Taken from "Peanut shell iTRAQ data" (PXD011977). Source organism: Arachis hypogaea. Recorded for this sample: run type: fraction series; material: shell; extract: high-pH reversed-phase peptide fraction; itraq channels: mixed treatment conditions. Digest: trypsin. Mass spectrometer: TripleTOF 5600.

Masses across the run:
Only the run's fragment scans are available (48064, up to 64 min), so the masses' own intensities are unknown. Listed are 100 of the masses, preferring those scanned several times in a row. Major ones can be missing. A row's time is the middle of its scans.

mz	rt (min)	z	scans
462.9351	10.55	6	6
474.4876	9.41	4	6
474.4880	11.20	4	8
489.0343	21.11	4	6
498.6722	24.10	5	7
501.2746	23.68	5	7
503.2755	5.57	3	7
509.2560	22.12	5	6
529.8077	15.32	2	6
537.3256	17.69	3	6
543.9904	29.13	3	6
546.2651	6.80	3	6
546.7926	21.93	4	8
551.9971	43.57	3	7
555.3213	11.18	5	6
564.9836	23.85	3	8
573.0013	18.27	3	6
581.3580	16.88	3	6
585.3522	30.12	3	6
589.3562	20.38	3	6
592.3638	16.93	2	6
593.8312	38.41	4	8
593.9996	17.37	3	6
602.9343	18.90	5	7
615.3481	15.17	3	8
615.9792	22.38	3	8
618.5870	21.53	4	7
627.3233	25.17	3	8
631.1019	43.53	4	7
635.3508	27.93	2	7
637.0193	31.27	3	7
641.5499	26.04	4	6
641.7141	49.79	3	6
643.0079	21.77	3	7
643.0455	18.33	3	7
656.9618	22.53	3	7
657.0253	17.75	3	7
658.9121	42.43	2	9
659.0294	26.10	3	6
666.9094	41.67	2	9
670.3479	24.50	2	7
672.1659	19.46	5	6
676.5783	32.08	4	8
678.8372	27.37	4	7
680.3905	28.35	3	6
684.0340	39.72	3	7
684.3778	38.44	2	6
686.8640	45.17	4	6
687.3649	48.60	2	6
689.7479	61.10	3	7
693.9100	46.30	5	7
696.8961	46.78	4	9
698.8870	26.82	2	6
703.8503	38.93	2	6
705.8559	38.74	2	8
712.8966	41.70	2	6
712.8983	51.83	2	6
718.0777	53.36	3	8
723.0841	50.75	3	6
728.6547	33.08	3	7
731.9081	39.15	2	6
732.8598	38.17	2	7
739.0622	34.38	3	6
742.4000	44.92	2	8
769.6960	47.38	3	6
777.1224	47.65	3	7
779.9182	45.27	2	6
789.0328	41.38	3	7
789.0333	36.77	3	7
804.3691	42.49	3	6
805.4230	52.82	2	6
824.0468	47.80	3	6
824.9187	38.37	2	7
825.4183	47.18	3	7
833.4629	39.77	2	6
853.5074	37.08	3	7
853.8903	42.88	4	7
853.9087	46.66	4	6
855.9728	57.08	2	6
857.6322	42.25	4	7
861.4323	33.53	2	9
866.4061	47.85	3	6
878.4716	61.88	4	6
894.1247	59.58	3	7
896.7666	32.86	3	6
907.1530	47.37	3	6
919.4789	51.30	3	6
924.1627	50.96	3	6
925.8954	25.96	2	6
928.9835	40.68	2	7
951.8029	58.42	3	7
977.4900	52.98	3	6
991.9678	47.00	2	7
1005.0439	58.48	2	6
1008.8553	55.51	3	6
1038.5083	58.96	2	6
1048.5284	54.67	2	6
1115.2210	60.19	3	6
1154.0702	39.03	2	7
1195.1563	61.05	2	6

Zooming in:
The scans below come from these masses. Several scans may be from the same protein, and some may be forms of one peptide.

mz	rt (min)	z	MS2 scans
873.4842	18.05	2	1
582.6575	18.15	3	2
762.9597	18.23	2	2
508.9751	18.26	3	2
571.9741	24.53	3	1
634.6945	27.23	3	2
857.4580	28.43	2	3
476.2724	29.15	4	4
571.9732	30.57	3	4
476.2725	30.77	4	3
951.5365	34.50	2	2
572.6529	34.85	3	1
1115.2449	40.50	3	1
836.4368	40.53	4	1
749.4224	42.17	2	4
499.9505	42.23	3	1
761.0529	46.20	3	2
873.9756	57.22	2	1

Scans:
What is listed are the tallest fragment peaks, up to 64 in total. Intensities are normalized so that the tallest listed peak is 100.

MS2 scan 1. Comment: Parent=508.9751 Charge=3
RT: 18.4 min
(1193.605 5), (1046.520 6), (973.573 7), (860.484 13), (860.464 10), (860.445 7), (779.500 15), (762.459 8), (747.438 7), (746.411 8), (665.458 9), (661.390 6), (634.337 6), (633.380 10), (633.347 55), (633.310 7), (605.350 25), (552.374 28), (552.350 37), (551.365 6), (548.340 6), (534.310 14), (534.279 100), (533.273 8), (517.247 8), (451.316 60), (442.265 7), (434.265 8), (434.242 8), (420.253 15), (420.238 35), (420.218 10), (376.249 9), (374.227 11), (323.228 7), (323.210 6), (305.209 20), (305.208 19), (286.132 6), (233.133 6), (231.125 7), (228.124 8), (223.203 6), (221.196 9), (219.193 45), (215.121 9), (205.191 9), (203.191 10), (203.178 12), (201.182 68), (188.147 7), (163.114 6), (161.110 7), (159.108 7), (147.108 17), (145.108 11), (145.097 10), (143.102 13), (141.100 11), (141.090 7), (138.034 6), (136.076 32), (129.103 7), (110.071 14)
Rank 1: [iTRAQ8plex]-N[Deamidated]NVLNLTK[iTRAQ8plex]
Confidence in the match: 0.95
Marked peaks: 420.238: b1, 451.316: y1, 517.247: b2-NH3, 534.279: b2, 552.374: y2, 605.350: a3, 633.347: b3, 665.458: y3, 762.459: y4-NH3, 779.500: y4, 860.484: b5, 973.573: b6

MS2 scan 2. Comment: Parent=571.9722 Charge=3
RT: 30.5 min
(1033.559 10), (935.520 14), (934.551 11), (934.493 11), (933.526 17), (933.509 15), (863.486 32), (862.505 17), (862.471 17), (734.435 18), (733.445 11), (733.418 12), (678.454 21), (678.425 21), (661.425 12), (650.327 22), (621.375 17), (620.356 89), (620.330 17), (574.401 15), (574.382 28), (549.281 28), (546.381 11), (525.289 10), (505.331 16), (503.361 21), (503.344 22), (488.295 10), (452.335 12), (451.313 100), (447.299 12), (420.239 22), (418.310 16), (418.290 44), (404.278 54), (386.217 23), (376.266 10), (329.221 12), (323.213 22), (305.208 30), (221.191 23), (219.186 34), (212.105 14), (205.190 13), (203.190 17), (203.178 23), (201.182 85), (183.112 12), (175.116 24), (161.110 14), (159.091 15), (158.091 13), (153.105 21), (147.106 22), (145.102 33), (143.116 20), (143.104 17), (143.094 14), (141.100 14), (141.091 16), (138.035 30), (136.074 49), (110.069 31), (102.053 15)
Rank 1: [iTRAQ8plex]-VVAVEFDTYPNR
Confidence in the match: 0.99
Marked peaks: 102.053: imm E, 136.074: imm Y, 158.091: y1-NH3, 175.116: y1, 305.208: cleaved tag, 386.217: y3, 404.278: b1, 503.344: b2, 546.381: a3, 549.281: y4, 574.382: b3, 650.327: y5

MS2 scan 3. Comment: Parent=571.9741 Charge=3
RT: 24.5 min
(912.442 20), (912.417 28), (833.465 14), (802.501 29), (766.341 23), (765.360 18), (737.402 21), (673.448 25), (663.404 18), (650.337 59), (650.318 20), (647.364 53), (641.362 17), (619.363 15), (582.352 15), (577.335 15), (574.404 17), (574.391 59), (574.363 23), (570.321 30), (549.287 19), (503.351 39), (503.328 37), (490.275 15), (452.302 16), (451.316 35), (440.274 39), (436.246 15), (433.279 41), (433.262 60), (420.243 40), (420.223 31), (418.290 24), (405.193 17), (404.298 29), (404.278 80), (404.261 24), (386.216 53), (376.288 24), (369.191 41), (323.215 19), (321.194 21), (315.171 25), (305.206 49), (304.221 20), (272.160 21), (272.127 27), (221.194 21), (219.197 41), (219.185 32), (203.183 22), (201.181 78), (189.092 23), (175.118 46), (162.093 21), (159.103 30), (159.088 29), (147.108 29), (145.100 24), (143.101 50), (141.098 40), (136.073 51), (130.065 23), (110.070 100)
The same precursor as scan 2, but 6 min earlier. The peaks in common include that scan's b1, b2, b3, y1, y3, y4 and y5.
Rank 1: [iTRAQ8plex]-VVAVEFDTYPNR
Confidence in the match: 0.99
Marked peaks: 136.073: imm Y, 175.118: y1, 369.191: y3-NH3, 376.288: a1, 386.216: y3, 404.278: b1, 503.351: b2, 549.287: y4, 574.391: b3, 650.318: y5, 673.448: b4, 765.360: y6, 802.501: b5, 912.417: y7

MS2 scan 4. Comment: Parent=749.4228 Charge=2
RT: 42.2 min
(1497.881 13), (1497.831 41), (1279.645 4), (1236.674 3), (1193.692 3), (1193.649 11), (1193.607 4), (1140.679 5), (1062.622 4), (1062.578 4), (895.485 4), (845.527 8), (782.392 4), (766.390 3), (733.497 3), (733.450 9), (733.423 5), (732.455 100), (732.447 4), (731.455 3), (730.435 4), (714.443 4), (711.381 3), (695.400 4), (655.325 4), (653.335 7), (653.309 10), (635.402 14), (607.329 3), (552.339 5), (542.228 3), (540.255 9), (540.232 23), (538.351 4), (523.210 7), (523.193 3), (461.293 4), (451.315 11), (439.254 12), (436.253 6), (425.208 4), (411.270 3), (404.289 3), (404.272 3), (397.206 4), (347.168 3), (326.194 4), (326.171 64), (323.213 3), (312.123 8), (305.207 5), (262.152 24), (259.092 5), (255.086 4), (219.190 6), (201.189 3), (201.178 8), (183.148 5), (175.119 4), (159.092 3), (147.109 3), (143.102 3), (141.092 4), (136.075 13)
Rank 1: [iTRAQ8plex]-MFQALIIDSR
Confidence in the match: 0.90
Marked peaks: 175.119: y1, 262.152: y2, 436.253: b1, 711.381: b3, 895.485: b5, 1062.578: y9, 1236.674: b8, 1497.831: precursor

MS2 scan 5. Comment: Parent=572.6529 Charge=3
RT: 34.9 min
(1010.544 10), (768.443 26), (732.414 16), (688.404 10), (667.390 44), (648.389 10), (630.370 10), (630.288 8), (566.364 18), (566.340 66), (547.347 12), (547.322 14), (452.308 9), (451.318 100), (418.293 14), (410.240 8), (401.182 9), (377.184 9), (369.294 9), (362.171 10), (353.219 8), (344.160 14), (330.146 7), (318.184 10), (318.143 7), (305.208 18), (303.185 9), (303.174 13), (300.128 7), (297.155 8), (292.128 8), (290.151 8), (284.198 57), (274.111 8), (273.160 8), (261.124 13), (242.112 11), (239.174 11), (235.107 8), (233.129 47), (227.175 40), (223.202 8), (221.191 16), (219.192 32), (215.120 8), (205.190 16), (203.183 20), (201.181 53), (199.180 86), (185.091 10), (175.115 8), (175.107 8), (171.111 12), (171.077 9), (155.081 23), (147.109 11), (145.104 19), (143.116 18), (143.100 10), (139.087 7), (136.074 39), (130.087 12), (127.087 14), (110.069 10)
Rank 1: LLGLFSGPYTTDK[iTRAQ8plex]
Confidence in the match: 0.99
Marked peaks: 127.087: GP-CO internal, 136.074: imm Y, 143.116: LG-CO internal, 155.081: GP internal, 171.111: LG internal, 199.180: a2, 227.175: b2, 233.129: PY-CO internal, 235.107: FS internal, 242.112: SGP internal, 261.124: PY internal, 284.198: b3, 292.128: FSG internal, 318.143: GPY internal, 344.160: PYT-H2O internal, 362.171: PYT internal, 451.318: y1, 566.340: y2, 667.390: y3, 688.404: b7, 768.443: y4, 1010.544: y6-H2O

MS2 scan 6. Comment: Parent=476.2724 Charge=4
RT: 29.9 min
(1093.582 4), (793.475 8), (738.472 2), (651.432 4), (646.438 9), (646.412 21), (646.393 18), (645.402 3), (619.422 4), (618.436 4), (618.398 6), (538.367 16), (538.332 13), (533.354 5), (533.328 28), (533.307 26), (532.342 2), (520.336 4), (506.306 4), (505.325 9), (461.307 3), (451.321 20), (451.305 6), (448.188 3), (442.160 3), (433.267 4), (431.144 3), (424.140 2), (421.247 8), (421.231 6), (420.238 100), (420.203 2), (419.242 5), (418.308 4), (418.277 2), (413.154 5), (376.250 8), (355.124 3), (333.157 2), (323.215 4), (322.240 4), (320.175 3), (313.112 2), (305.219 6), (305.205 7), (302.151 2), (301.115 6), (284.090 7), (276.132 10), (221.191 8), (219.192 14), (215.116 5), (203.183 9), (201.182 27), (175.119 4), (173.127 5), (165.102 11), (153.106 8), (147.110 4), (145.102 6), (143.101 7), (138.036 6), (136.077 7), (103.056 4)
Rank 1: [iTRAQ8plex]-DLIFQGDASISK[iTRAQ8plex]
Confidence in the match: 0.99
Marked peaks: 301.115: QGD internal, 333.157: FQG internal, 420.238: b1, 451.321: y1, 505.325: a2, 520.336: y2-H2O, 533.328: b2, 646.412: b3, 651.432: y3, 738.472: y4, 793.475: b4, 1093.582: b7

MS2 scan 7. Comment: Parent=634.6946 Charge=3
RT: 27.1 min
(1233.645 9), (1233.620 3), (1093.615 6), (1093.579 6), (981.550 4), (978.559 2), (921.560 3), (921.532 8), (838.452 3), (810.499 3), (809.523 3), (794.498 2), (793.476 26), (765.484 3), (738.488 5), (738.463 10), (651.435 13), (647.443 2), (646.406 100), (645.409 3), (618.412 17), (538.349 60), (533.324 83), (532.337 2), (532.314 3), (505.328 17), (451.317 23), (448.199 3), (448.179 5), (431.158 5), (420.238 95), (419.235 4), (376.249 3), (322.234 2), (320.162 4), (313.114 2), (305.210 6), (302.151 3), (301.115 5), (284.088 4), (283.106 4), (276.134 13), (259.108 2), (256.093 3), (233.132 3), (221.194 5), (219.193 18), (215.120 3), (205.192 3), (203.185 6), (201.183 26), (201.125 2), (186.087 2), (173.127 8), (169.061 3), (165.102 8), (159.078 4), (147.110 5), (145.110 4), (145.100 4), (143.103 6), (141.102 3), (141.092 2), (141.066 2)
The same neutral mass as scan 6, in a different charge state, but 3 min earlier. Shared peaks include that scan's b1, b2, b3, b4, b7, y1, y3 and y4.
Rank 1: [iTRAQ8plex]-DLIFQGDASISK[iTRAQ8plex]
Confidence in the match: 0.99
Marked peaks: 141.066: AS-H2O internal, 159.078: AS internal, 173.127: SI-CO internal, 186.087: QG internal, 201.125: SI internal, 276.134: FQ internal, 301.115: QGD internal, 305.210: cleaved tag, 420.238: b1, 448.179: FQGD internal, 451.317: y1, 505.328: a2, 533.324: b2, 538.349: y2, 618.412: a3, 646.406: b3, 651.435: y3, 738.463: y4, 765.484: a4, 793.476: b4, 921.532: b5, 978.559: b6, 981.550: y7, 1093.579: b7, 1233.645: b9-H2O

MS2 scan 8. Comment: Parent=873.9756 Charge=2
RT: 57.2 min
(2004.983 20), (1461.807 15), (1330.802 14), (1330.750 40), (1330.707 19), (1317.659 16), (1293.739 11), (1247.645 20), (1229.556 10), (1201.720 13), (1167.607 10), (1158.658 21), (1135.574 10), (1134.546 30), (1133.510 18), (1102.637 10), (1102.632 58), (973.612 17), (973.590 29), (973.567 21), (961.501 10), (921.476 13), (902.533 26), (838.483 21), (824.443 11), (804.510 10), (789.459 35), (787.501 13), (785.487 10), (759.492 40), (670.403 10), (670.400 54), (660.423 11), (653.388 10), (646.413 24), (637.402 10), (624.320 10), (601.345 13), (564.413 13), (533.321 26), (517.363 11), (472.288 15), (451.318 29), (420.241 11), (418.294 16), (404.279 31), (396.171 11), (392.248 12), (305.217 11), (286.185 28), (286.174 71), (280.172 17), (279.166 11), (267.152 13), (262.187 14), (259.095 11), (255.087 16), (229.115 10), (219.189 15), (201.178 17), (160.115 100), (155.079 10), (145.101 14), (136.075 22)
Rank 1: [iTRAQ8plex]-LEIELAEVEMPGL
Confidence in the match: 0.99
Marked peaks: 286.174: y3, 418.294: b1, 660.423: b3, 789.459: b4, 902.533: b5, 973.590: b6, 1102.632: b7, 1201.720: b8, 1330.750: b9, 1461.807: b10

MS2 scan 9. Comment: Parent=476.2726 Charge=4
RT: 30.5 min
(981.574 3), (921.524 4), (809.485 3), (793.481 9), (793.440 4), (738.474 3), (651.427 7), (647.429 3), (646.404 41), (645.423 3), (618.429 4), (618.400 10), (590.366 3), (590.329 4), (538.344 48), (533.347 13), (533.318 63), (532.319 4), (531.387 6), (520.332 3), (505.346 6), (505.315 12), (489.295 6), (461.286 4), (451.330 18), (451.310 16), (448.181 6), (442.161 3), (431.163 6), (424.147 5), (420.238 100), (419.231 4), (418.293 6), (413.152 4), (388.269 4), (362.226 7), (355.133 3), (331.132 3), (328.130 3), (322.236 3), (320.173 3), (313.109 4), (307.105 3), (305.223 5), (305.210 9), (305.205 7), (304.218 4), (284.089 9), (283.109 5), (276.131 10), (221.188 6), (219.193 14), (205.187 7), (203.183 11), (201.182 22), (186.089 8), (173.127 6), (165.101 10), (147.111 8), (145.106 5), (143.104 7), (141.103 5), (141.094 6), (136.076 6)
The same neutral mass as scan 7, at another charge, but 3 min later. Recurring here: scan 7's b2, b3, b4, b5, y1, y2, y3 and y4.
Rank 1: [iTRAQ8plex]-DLIFQGDASISK[iTRAQ8plex]
Confidence in the match: 0.99
Marked peaks: 276.131: FQ internal, 305.210: cleaved tag, 420.238: b1, 448.181: FQGD internal, 451.310: y1, 505.315: a2, 520.332: y2-H2O, 533.318: b2, 538.344: y2, 618.400: a3, 646.404: b3, 651.427: y3, 738.474: y4, 793.481: b4, 809.485: y5, 921.524: b5

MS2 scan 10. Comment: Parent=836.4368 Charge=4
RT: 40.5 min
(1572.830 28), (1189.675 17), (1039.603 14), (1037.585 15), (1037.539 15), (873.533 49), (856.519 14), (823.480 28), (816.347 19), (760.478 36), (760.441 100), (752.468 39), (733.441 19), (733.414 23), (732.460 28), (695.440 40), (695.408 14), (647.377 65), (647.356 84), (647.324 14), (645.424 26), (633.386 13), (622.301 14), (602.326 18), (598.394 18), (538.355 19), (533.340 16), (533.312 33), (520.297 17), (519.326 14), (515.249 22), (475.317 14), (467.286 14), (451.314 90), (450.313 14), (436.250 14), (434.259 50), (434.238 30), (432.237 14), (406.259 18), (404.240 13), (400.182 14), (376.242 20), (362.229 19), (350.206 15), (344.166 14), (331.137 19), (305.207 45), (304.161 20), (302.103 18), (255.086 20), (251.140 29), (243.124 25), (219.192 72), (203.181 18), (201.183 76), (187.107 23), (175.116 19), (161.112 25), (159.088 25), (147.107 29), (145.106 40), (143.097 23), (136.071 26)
Rank 1: [iTRAQ8plex]-EVNLIQGNGEAGSIEQVNFSEAGPFK[iTRAQ8plex]
Confidence in the match: 0.90
Marked peaks: 406.259: a1, 434.259: b1, 451.314: y1, 520.297: y7++, 598.394: y2, 647.377: b3, 695.440: y3, 732.460: a4, 752.468: y4, 760.441: b4, 856.519: b5-NH3, 873.533: b5

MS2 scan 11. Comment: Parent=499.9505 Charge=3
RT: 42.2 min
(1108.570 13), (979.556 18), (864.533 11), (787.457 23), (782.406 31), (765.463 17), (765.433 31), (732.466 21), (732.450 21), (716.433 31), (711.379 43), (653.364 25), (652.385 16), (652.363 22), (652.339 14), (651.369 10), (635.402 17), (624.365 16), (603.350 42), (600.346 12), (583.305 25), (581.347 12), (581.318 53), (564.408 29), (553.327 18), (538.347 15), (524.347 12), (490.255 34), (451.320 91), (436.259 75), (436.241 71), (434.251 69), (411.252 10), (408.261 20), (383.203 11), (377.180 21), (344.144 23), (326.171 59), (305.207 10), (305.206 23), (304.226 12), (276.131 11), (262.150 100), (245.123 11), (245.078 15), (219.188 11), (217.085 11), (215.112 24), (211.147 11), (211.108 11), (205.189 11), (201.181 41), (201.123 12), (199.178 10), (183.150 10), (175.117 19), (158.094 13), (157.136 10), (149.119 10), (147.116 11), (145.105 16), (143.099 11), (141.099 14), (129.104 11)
The same neutral mass as scan 4, at another charge and at about the same time. Recurring here: that scan's b1, b3, y1 and y2.
Rank 1: [iTRAQ8plex]-MFQALIIDSR
Confidence in the match: 0.99
Marked peaks: 158.094: y1-NH3, 175.117: y1, 245.123: y2-NH3, 262.150: y2, 377.180: y3, 408.261: a1, 436.259: b1, 490.255: y4, 603.350: y5, 711.379: b3, 716.433: y6, 782.406: b4, 787.457: y7

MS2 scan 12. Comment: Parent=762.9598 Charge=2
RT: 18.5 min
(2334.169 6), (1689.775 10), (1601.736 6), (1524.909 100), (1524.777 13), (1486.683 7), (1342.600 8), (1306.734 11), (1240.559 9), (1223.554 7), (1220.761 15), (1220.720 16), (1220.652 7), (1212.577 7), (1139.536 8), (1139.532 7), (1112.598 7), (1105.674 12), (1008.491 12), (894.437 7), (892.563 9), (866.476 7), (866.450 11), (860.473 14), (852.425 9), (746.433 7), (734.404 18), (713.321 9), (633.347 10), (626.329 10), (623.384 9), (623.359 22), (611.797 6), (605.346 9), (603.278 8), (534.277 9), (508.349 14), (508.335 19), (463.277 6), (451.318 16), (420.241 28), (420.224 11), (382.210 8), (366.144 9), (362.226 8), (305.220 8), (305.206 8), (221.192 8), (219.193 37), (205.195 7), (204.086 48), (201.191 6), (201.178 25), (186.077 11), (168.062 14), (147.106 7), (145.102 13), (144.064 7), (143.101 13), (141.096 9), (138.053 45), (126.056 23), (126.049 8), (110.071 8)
Same neutral mass as scan 1, in a different charge state and at about the same time. Recurring here: scan 1's b1, b2, b3, b5 and y1.
Rank 1: [iTRAQ8plex]-N[Deamidated]NVLNLTK[iTRAQ8plex]
Confidence in the match: 0.75
Marked peaks: 420.241: b1, 451.318: y1, 534.277: b2, 605.346: a3, 633.347: b3, 746.433: b4, 860.473: b5, 892.563: y5, 1105.674: y7, 1524.909: precursor

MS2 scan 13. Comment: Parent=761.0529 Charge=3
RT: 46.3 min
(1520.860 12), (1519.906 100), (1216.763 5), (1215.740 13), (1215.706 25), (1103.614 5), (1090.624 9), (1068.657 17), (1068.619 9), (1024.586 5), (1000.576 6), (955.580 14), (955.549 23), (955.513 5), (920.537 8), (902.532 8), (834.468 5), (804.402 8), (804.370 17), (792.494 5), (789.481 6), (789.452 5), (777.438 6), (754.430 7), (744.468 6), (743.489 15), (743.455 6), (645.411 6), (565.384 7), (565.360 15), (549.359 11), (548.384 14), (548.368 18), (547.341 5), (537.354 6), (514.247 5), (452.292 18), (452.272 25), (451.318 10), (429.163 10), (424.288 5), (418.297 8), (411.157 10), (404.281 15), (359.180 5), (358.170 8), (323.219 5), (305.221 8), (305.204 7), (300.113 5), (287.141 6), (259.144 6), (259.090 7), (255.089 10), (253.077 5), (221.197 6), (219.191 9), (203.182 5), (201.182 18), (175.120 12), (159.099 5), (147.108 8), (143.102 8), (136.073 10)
Relative to scan 8, the neutral mass is about 534.20 Da heavier. Recurring here: scan 8's b1, b4 and b5.
Rank 1: [iTRAQ8plex]-LEIELAEVEM[Oxidation]PGLMAC[Carbamidomethyl]R
Confidence in the match: 0.90
Marked peaks: 175.120: y1, 418.297: b1, 547.341: b2, 789.452: b4, 804.370: y7, 902.532: b5, 955.580: b6-H2O

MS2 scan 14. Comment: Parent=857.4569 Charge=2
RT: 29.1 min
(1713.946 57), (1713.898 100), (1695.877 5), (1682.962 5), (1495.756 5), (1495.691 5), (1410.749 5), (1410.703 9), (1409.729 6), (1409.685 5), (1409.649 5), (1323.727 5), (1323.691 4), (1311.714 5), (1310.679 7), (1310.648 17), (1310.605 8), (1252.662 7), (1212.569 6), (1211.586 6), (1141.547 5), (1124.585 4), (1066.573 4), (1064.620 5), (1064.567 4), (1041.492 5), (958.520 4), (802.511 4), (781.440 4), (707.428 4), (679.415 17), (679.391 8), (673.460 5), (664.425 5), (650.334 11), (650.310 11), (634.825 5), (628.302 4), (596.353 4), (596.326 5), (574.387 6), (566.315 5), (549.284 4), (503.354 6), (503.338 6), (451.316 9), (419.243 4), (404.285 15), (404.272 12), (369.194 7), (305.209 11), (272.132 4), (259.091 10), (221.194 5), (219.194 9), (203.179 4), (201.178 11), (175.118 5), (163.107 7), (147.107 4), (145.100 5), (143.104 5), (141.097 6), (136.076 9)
The same neutral mass as scan 3, at another charge, but 5 min later. The peaks in common include that scan's b1, b2, b3, b4, b5, y1, y4 and y5.
Rank 1: [iTRAQ8plex]-VVAVEFDTYPNR
Confidence in the match: 0.99
Marked peaks: 136.076: imm Y, 175.118: y1, 369.194: y3-NH3, 404.285: b1, 503.354: b2, 549.284: y4, 574.387: b3, 650.334: y5, 673.460: b4, 802.511: b5, 1064.620: b7, 1211.586: y10, 1310.648: y11

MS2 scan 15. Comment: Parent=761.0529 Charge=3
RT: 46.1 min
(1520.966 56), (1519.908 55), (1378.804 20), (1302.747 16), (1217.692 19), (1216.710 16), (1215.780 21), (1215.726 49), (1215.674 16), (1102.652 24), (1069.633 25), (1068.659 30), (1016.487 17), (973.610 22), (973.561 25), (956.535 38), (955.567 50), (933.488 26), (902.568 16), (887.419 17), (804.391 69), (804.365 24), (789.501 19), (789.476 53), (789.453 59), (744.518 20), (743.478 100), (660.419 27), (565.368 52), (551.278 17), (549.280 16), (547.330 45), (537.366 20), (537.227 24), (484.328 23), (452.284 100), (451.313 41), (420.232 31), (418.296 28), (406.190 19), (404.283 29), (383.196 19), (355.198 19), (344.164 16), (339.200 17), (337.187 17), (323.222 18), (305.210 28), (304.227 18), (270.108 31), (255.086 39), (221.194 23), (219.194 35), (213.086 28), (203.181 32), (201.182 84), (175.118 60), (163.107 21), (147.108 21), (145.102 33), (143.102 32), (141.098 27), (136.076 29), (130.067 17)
The same precursor as scan 13 and at about the same time. The peaks in common include scan 13's b1, b2 and y1.
Rank 1: [iTRAQ8plex]-LEIELAEVEM[Oxidation]PGLMAC[Carbamidomethyl]R
Confidence in the match: 0.99
Marked peaks: 175.118: y1, 305.210: cleaved tag, 406.190: y3, 418.296: b1, 537.227: y4, 547.330: b2, 660.419: b3, 789.476: b4, 804.391: y7, 887.419: y8-CH4SO, 955.567: b6-H2O

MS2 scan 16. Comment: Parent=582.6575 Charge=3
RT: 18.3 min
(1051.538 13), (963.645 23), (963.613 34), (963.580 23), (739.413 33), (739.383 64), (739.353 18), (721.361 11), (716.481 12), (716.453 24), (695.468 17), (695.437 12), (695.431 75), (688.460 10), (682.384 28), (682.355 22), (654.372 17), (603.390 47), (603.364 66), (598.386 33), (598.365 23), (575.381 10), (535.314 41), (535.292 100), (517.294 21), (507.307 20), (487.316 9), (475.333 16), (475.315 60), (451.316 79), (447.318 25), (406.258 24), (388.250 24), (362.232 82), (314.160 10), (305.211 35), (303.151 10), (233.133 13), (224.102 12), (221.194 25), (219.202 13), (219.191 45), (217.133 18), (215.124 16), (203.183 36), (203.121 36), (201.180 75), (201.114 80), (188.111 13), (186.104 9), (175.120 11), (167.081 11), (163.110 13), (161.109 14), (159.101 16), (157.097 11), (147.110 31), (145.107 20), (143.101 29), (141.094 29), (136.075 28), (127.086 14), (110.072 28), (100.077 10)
Rank 1: [iTRAQ8plex]-TEFGPSQPFK[iTRAQ8plex]
Confidence in the match: 0.99
Marked peaks: 305.211: cleaved tag, 406.258: b1, 451.316: y1, 507.307: a2, 517.294: b2-H2O, 535.292: b2, 598.386: y2, 654.372: a3, 682.384: b3, 695.437: y3, 739.383: b4, 1051.538: b7

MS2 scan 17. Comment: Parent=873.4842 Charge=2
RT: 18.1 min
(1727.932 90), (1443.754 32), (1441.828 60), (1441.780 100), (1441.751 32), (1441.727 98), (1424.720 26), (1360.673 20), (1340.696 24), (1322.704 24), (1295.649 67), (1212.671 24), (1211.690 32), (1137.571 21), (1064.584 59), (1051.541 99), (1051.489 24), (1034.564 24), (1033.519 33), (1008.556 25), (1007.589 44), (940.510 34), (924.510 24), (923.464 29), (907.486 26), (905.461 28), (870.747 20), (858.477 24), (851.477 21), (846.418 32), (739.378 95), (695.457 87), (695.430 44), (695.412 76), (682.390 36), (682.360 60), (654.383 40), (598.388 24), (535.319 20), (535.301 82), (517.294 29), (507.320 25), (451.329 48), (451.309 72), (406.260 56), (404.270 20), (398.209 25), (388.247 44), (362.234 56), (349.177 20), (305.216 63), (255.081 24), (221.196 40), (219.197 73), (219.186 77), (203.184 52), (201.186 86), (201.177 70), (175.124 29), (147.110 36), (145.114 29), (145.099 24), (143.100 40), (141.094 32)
The same neutral mass as scan 16, in a different charge state and at about the same time. Shared peaks include that scan's b1, b2, b4, b7, y1, y2 and y3.
Rank 1: [iTRAQ8plex]-TEFGPSQPFK[iTRAQ8plex]
Confidence in the match: 0.99
Marked peaks: 406.260: b1, 451.309: y1, 517.294: b2-H2O, 535.301: b2, 598.388: y2, 654.383: a3, 682.360: b3, 695.430: y3, 739.378: b4, 905.461: b6-H2O, 923.464: b6, 1007.589: y6, 1033.519: b7-H2O, 1051.541: b7, 1064.584: y7, 1211.690: y8, 1295.649: b9, 1322.704: y9-H2O, 1340.696: y9

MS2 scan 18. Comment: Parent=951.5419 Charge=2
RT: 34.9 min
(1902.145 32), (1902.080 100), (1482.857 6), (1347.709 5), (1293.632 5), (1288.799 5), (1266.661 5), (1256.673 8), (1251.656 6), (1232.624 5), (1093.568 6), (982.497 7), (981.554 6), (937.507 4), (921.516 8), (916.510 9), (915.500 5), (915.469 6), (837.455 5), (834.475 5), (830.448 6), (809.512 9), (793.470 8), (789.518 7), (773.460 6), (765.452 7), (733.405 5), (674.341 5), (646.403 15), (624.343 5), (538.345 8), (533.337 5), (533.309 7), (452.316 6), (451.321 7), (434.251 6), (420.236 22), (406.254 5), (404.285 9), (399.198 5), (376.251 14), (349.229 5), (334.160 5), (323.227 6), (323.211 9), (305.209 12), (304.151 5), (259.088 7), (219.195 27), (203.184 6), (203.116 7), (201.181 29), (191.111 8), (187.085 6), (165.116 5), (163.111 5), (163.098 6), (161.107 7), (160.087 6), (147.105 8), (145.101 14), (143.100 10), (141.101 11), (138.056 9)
The same neutral mass as scan 7, in a different charge state, but 8 min later. Recurring here: scan 7's b1, b3, b4, b7, y1, y2 and y7.
Rank 1: [iTRAQ8plex]-DLIFQGDASISK[iTRAQ8plex]
Confidence in the match: 0.99
Marked peaks: 305.209: cleaved tag, 420.236: b1, 451.321: y1, 538.345: y2, 646.403: b3, 733.405: y11-NH3++, 793.470: b4, 809.512: y5, 981.554: y7, 1093.568: b7, 1251.656: b9, 1256.673: y9, 1347.709: b10-NH3, 1482.857: y11, 1902.080: precursor

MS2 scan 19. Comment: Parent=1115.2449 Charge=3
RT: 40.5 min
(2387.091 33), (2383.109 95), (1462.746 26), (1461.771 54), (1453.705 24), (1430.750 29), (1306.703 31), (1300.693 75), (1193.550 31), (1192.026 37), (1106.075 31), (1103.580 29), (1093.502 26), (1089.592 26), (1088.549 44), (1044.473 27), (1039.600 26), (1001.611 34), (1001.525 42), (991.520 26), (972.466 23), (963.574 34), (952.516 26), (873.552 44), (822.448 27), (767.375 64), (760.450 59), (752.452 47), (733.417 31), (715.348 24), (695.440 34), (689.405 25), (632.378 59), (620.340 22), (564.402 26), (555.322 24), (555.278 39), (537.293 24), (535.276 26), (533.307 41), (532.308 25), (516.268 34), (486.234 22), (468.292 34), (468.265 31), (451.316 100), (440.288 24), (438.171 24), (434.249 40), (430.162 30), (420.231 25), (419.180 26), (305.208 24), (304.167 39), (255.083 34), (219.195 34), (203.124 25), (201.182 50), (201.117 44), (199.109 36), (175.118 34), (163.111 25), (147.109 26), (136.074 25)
Relative to scan 10, the neutral mass is about 0.99 Da heavier. Shared peaks include scan 10's b1, b4, y1, y3 and y4.
Rank 1: [iTRAQ8plex]-EVNLIQGN[Deamidated]GEAGSIEQVNFSEAGPFK[iTRAQ8plex]
Confidence in the match: 0.75
Marked peaks: 434.249: b1, 451.316: y1, 468.265: y6-NH3++, 695.440: y3, 752.452: y4, 760.450: b4, 1001.611: b6, 1300.693: y9, 1430.750: b11

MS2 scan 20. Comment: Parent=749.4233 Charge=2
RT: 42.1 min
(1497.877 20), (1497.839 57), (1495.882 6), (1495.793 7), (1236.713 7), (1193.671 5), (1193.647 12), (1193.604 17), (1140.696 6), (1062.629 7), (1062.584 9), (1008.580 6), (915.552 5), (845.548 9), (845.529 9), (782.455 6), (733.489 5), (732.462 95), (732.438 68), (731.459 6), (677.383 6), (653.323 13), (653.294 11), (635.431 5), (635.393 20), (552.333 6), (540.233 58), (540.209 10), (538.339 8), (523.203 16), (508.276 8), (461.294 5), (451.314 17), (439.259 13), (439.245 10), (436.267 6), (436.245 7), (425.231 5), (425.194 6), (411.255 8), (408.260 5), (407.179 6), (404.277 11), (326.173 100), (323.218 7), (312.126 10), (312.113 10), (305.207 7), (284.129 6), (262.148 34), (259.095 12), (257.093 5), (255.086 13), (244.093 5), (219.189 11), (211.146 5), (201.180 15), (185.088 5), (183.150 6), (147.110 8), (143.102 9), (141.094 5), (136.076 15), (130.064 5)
Same precursor as scan 4 and at about the same time. The peaks in common include that scan's b1, y2 and y9.
Rank 1: [iTRAQ8plex]-MFQALIIDSR
Confidence in the match: 0.90
Marked peaks: 262.148: y2, 408.260: a1, 436.245: b1, 1008.580: b6, 1062.584: y9, 1236.713: b8

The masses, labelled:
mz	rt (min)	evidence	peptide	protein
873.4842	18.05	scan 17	[iTRAQ8plex]-TEFGPSQPFK[iTRAQ8plex]	Adenosylhomocysteinase (A0A444ZRU7)
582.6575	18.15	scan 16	[iTRAQ8plex]-TEFGPSQPFK[iTRAQ8plex]	Adenosylhomocysteinase (A0A444ZRU7)
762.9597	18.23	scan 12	[iTRAQ8plex]-N[Deamidated]NVLNLTK[iTRAQ8plex] (uncertain)	Legume lectin domain-containing protein (A0A445CGB9), if the peptide is right
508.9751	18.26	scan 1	[iTRAQ8plex]-N[Deamidated]NVLNLTK[iTRAQ8plex]	Legume lectin domain-containing protein (A0A445CGB9)
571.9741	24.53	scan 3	[iTRAQ8plex]-VVAVEFDTYPNR	Legume lectin domain-containing protein (A0A445CGB9)
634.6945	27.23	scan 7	[iTRAQ8plex]-DLIFQGDASISK[iTRAQ8plex]	Legume lectin domain-containing protein (A0A445CGB9)
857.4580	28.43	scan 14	[iTRAQ8plex]-VVAVEFDTYPNR	Legume lectin domain-containing protein (A0A445CGB9)
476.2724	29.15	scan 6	[iTRAQ8plex]-DLIFQGDASISK[iTRAQ8plex]	Legume lectin domain-containing protein (A0A445CGB9)
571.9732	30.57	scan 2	[iTRAQ8plex]-VVAVEFDTYPNR	Legume lectin domain-containing protein (A0A445CGB9)
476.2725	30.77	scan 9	[iTRAQ8plex]-DLIFQGDASISK[iTRAQ8plex]	Legume lectin domain-containing protein (A0A445CGB9)
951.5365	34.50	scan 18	[iTRAQ8plex]-DLIFQGDASISK[iTRAQ8plex]	Legume lectin domain-containing protein (A0A445CGB9)
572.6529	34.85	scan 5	LLGLFSGPYTTDK[iTRAQ8plex]	Legume lectin domain-containing protein (A0A445CGB9)
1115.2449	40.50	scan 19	[iTRAQ8plex]-EVNLIQGN[Deamidated]GEAGSIEQVNFSEAGPFK[iTRAQ8plex] (uncertain)	Bet v I/Major latex protein domain-containing protein (A0A445ELV4), if the peptide is right
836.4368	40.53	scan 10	[iTRAQ8plex]-EVNLIQGNGEAGSIEQVNFSEAGPFK[iTRAQ8plex]	Bet v I/Major latex protein domain-containing protein (A0A445ELV4)
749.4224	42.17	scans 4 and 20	[iTRAQ8plex]-MFQALIIDSR	Bet v I/Major latex protein domain-containing protein (A0A445ELV4)
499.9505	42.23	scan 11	[iTRAQ8plex]-MFQALIIDSR	Bet v I/Major latex protein domain-containing protein (A0A445ELV4)
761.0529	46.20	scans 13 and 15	[iTRAQ8plex]-LEIELAEVEM[Oxidation]PGLMAC[Carbamidomethyl]R	Adenosylhomocysteinase (A0A444ZRU7)
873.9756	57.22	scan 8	[iTRAQ8plex]-LEIELAEVEMPGL	Adenosylhomocysteinase (A0A444ZRU7)

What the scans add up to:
- Scans 1, 2, 3, 5, 6, 7, 9, 14 and 18: 4 peptides of Legume lectin domain-containing protein (Ahy_A07g036504, A0A445CGB9). These scans cover residues 18-37 and 109-133 of its 239 residues. Scan 12 may belong here too.
- Scans 4, 10, 11 and 20: 2 peptides of Bet v I/Major latex protein domain-containing protein (Ahy_A01g001024, A0A445ELV4). These scans cover residues 19-28 and 41-66 of its 160 residues. Scan 19 may belong here too.
- Scans 8, 13, 15, 16 and 17: 3 peptides of Adenosylhomocysteinase (Ahy_B03g061767, A0A444ZRU7). These scans cover residues 27-53 of its 485 residues.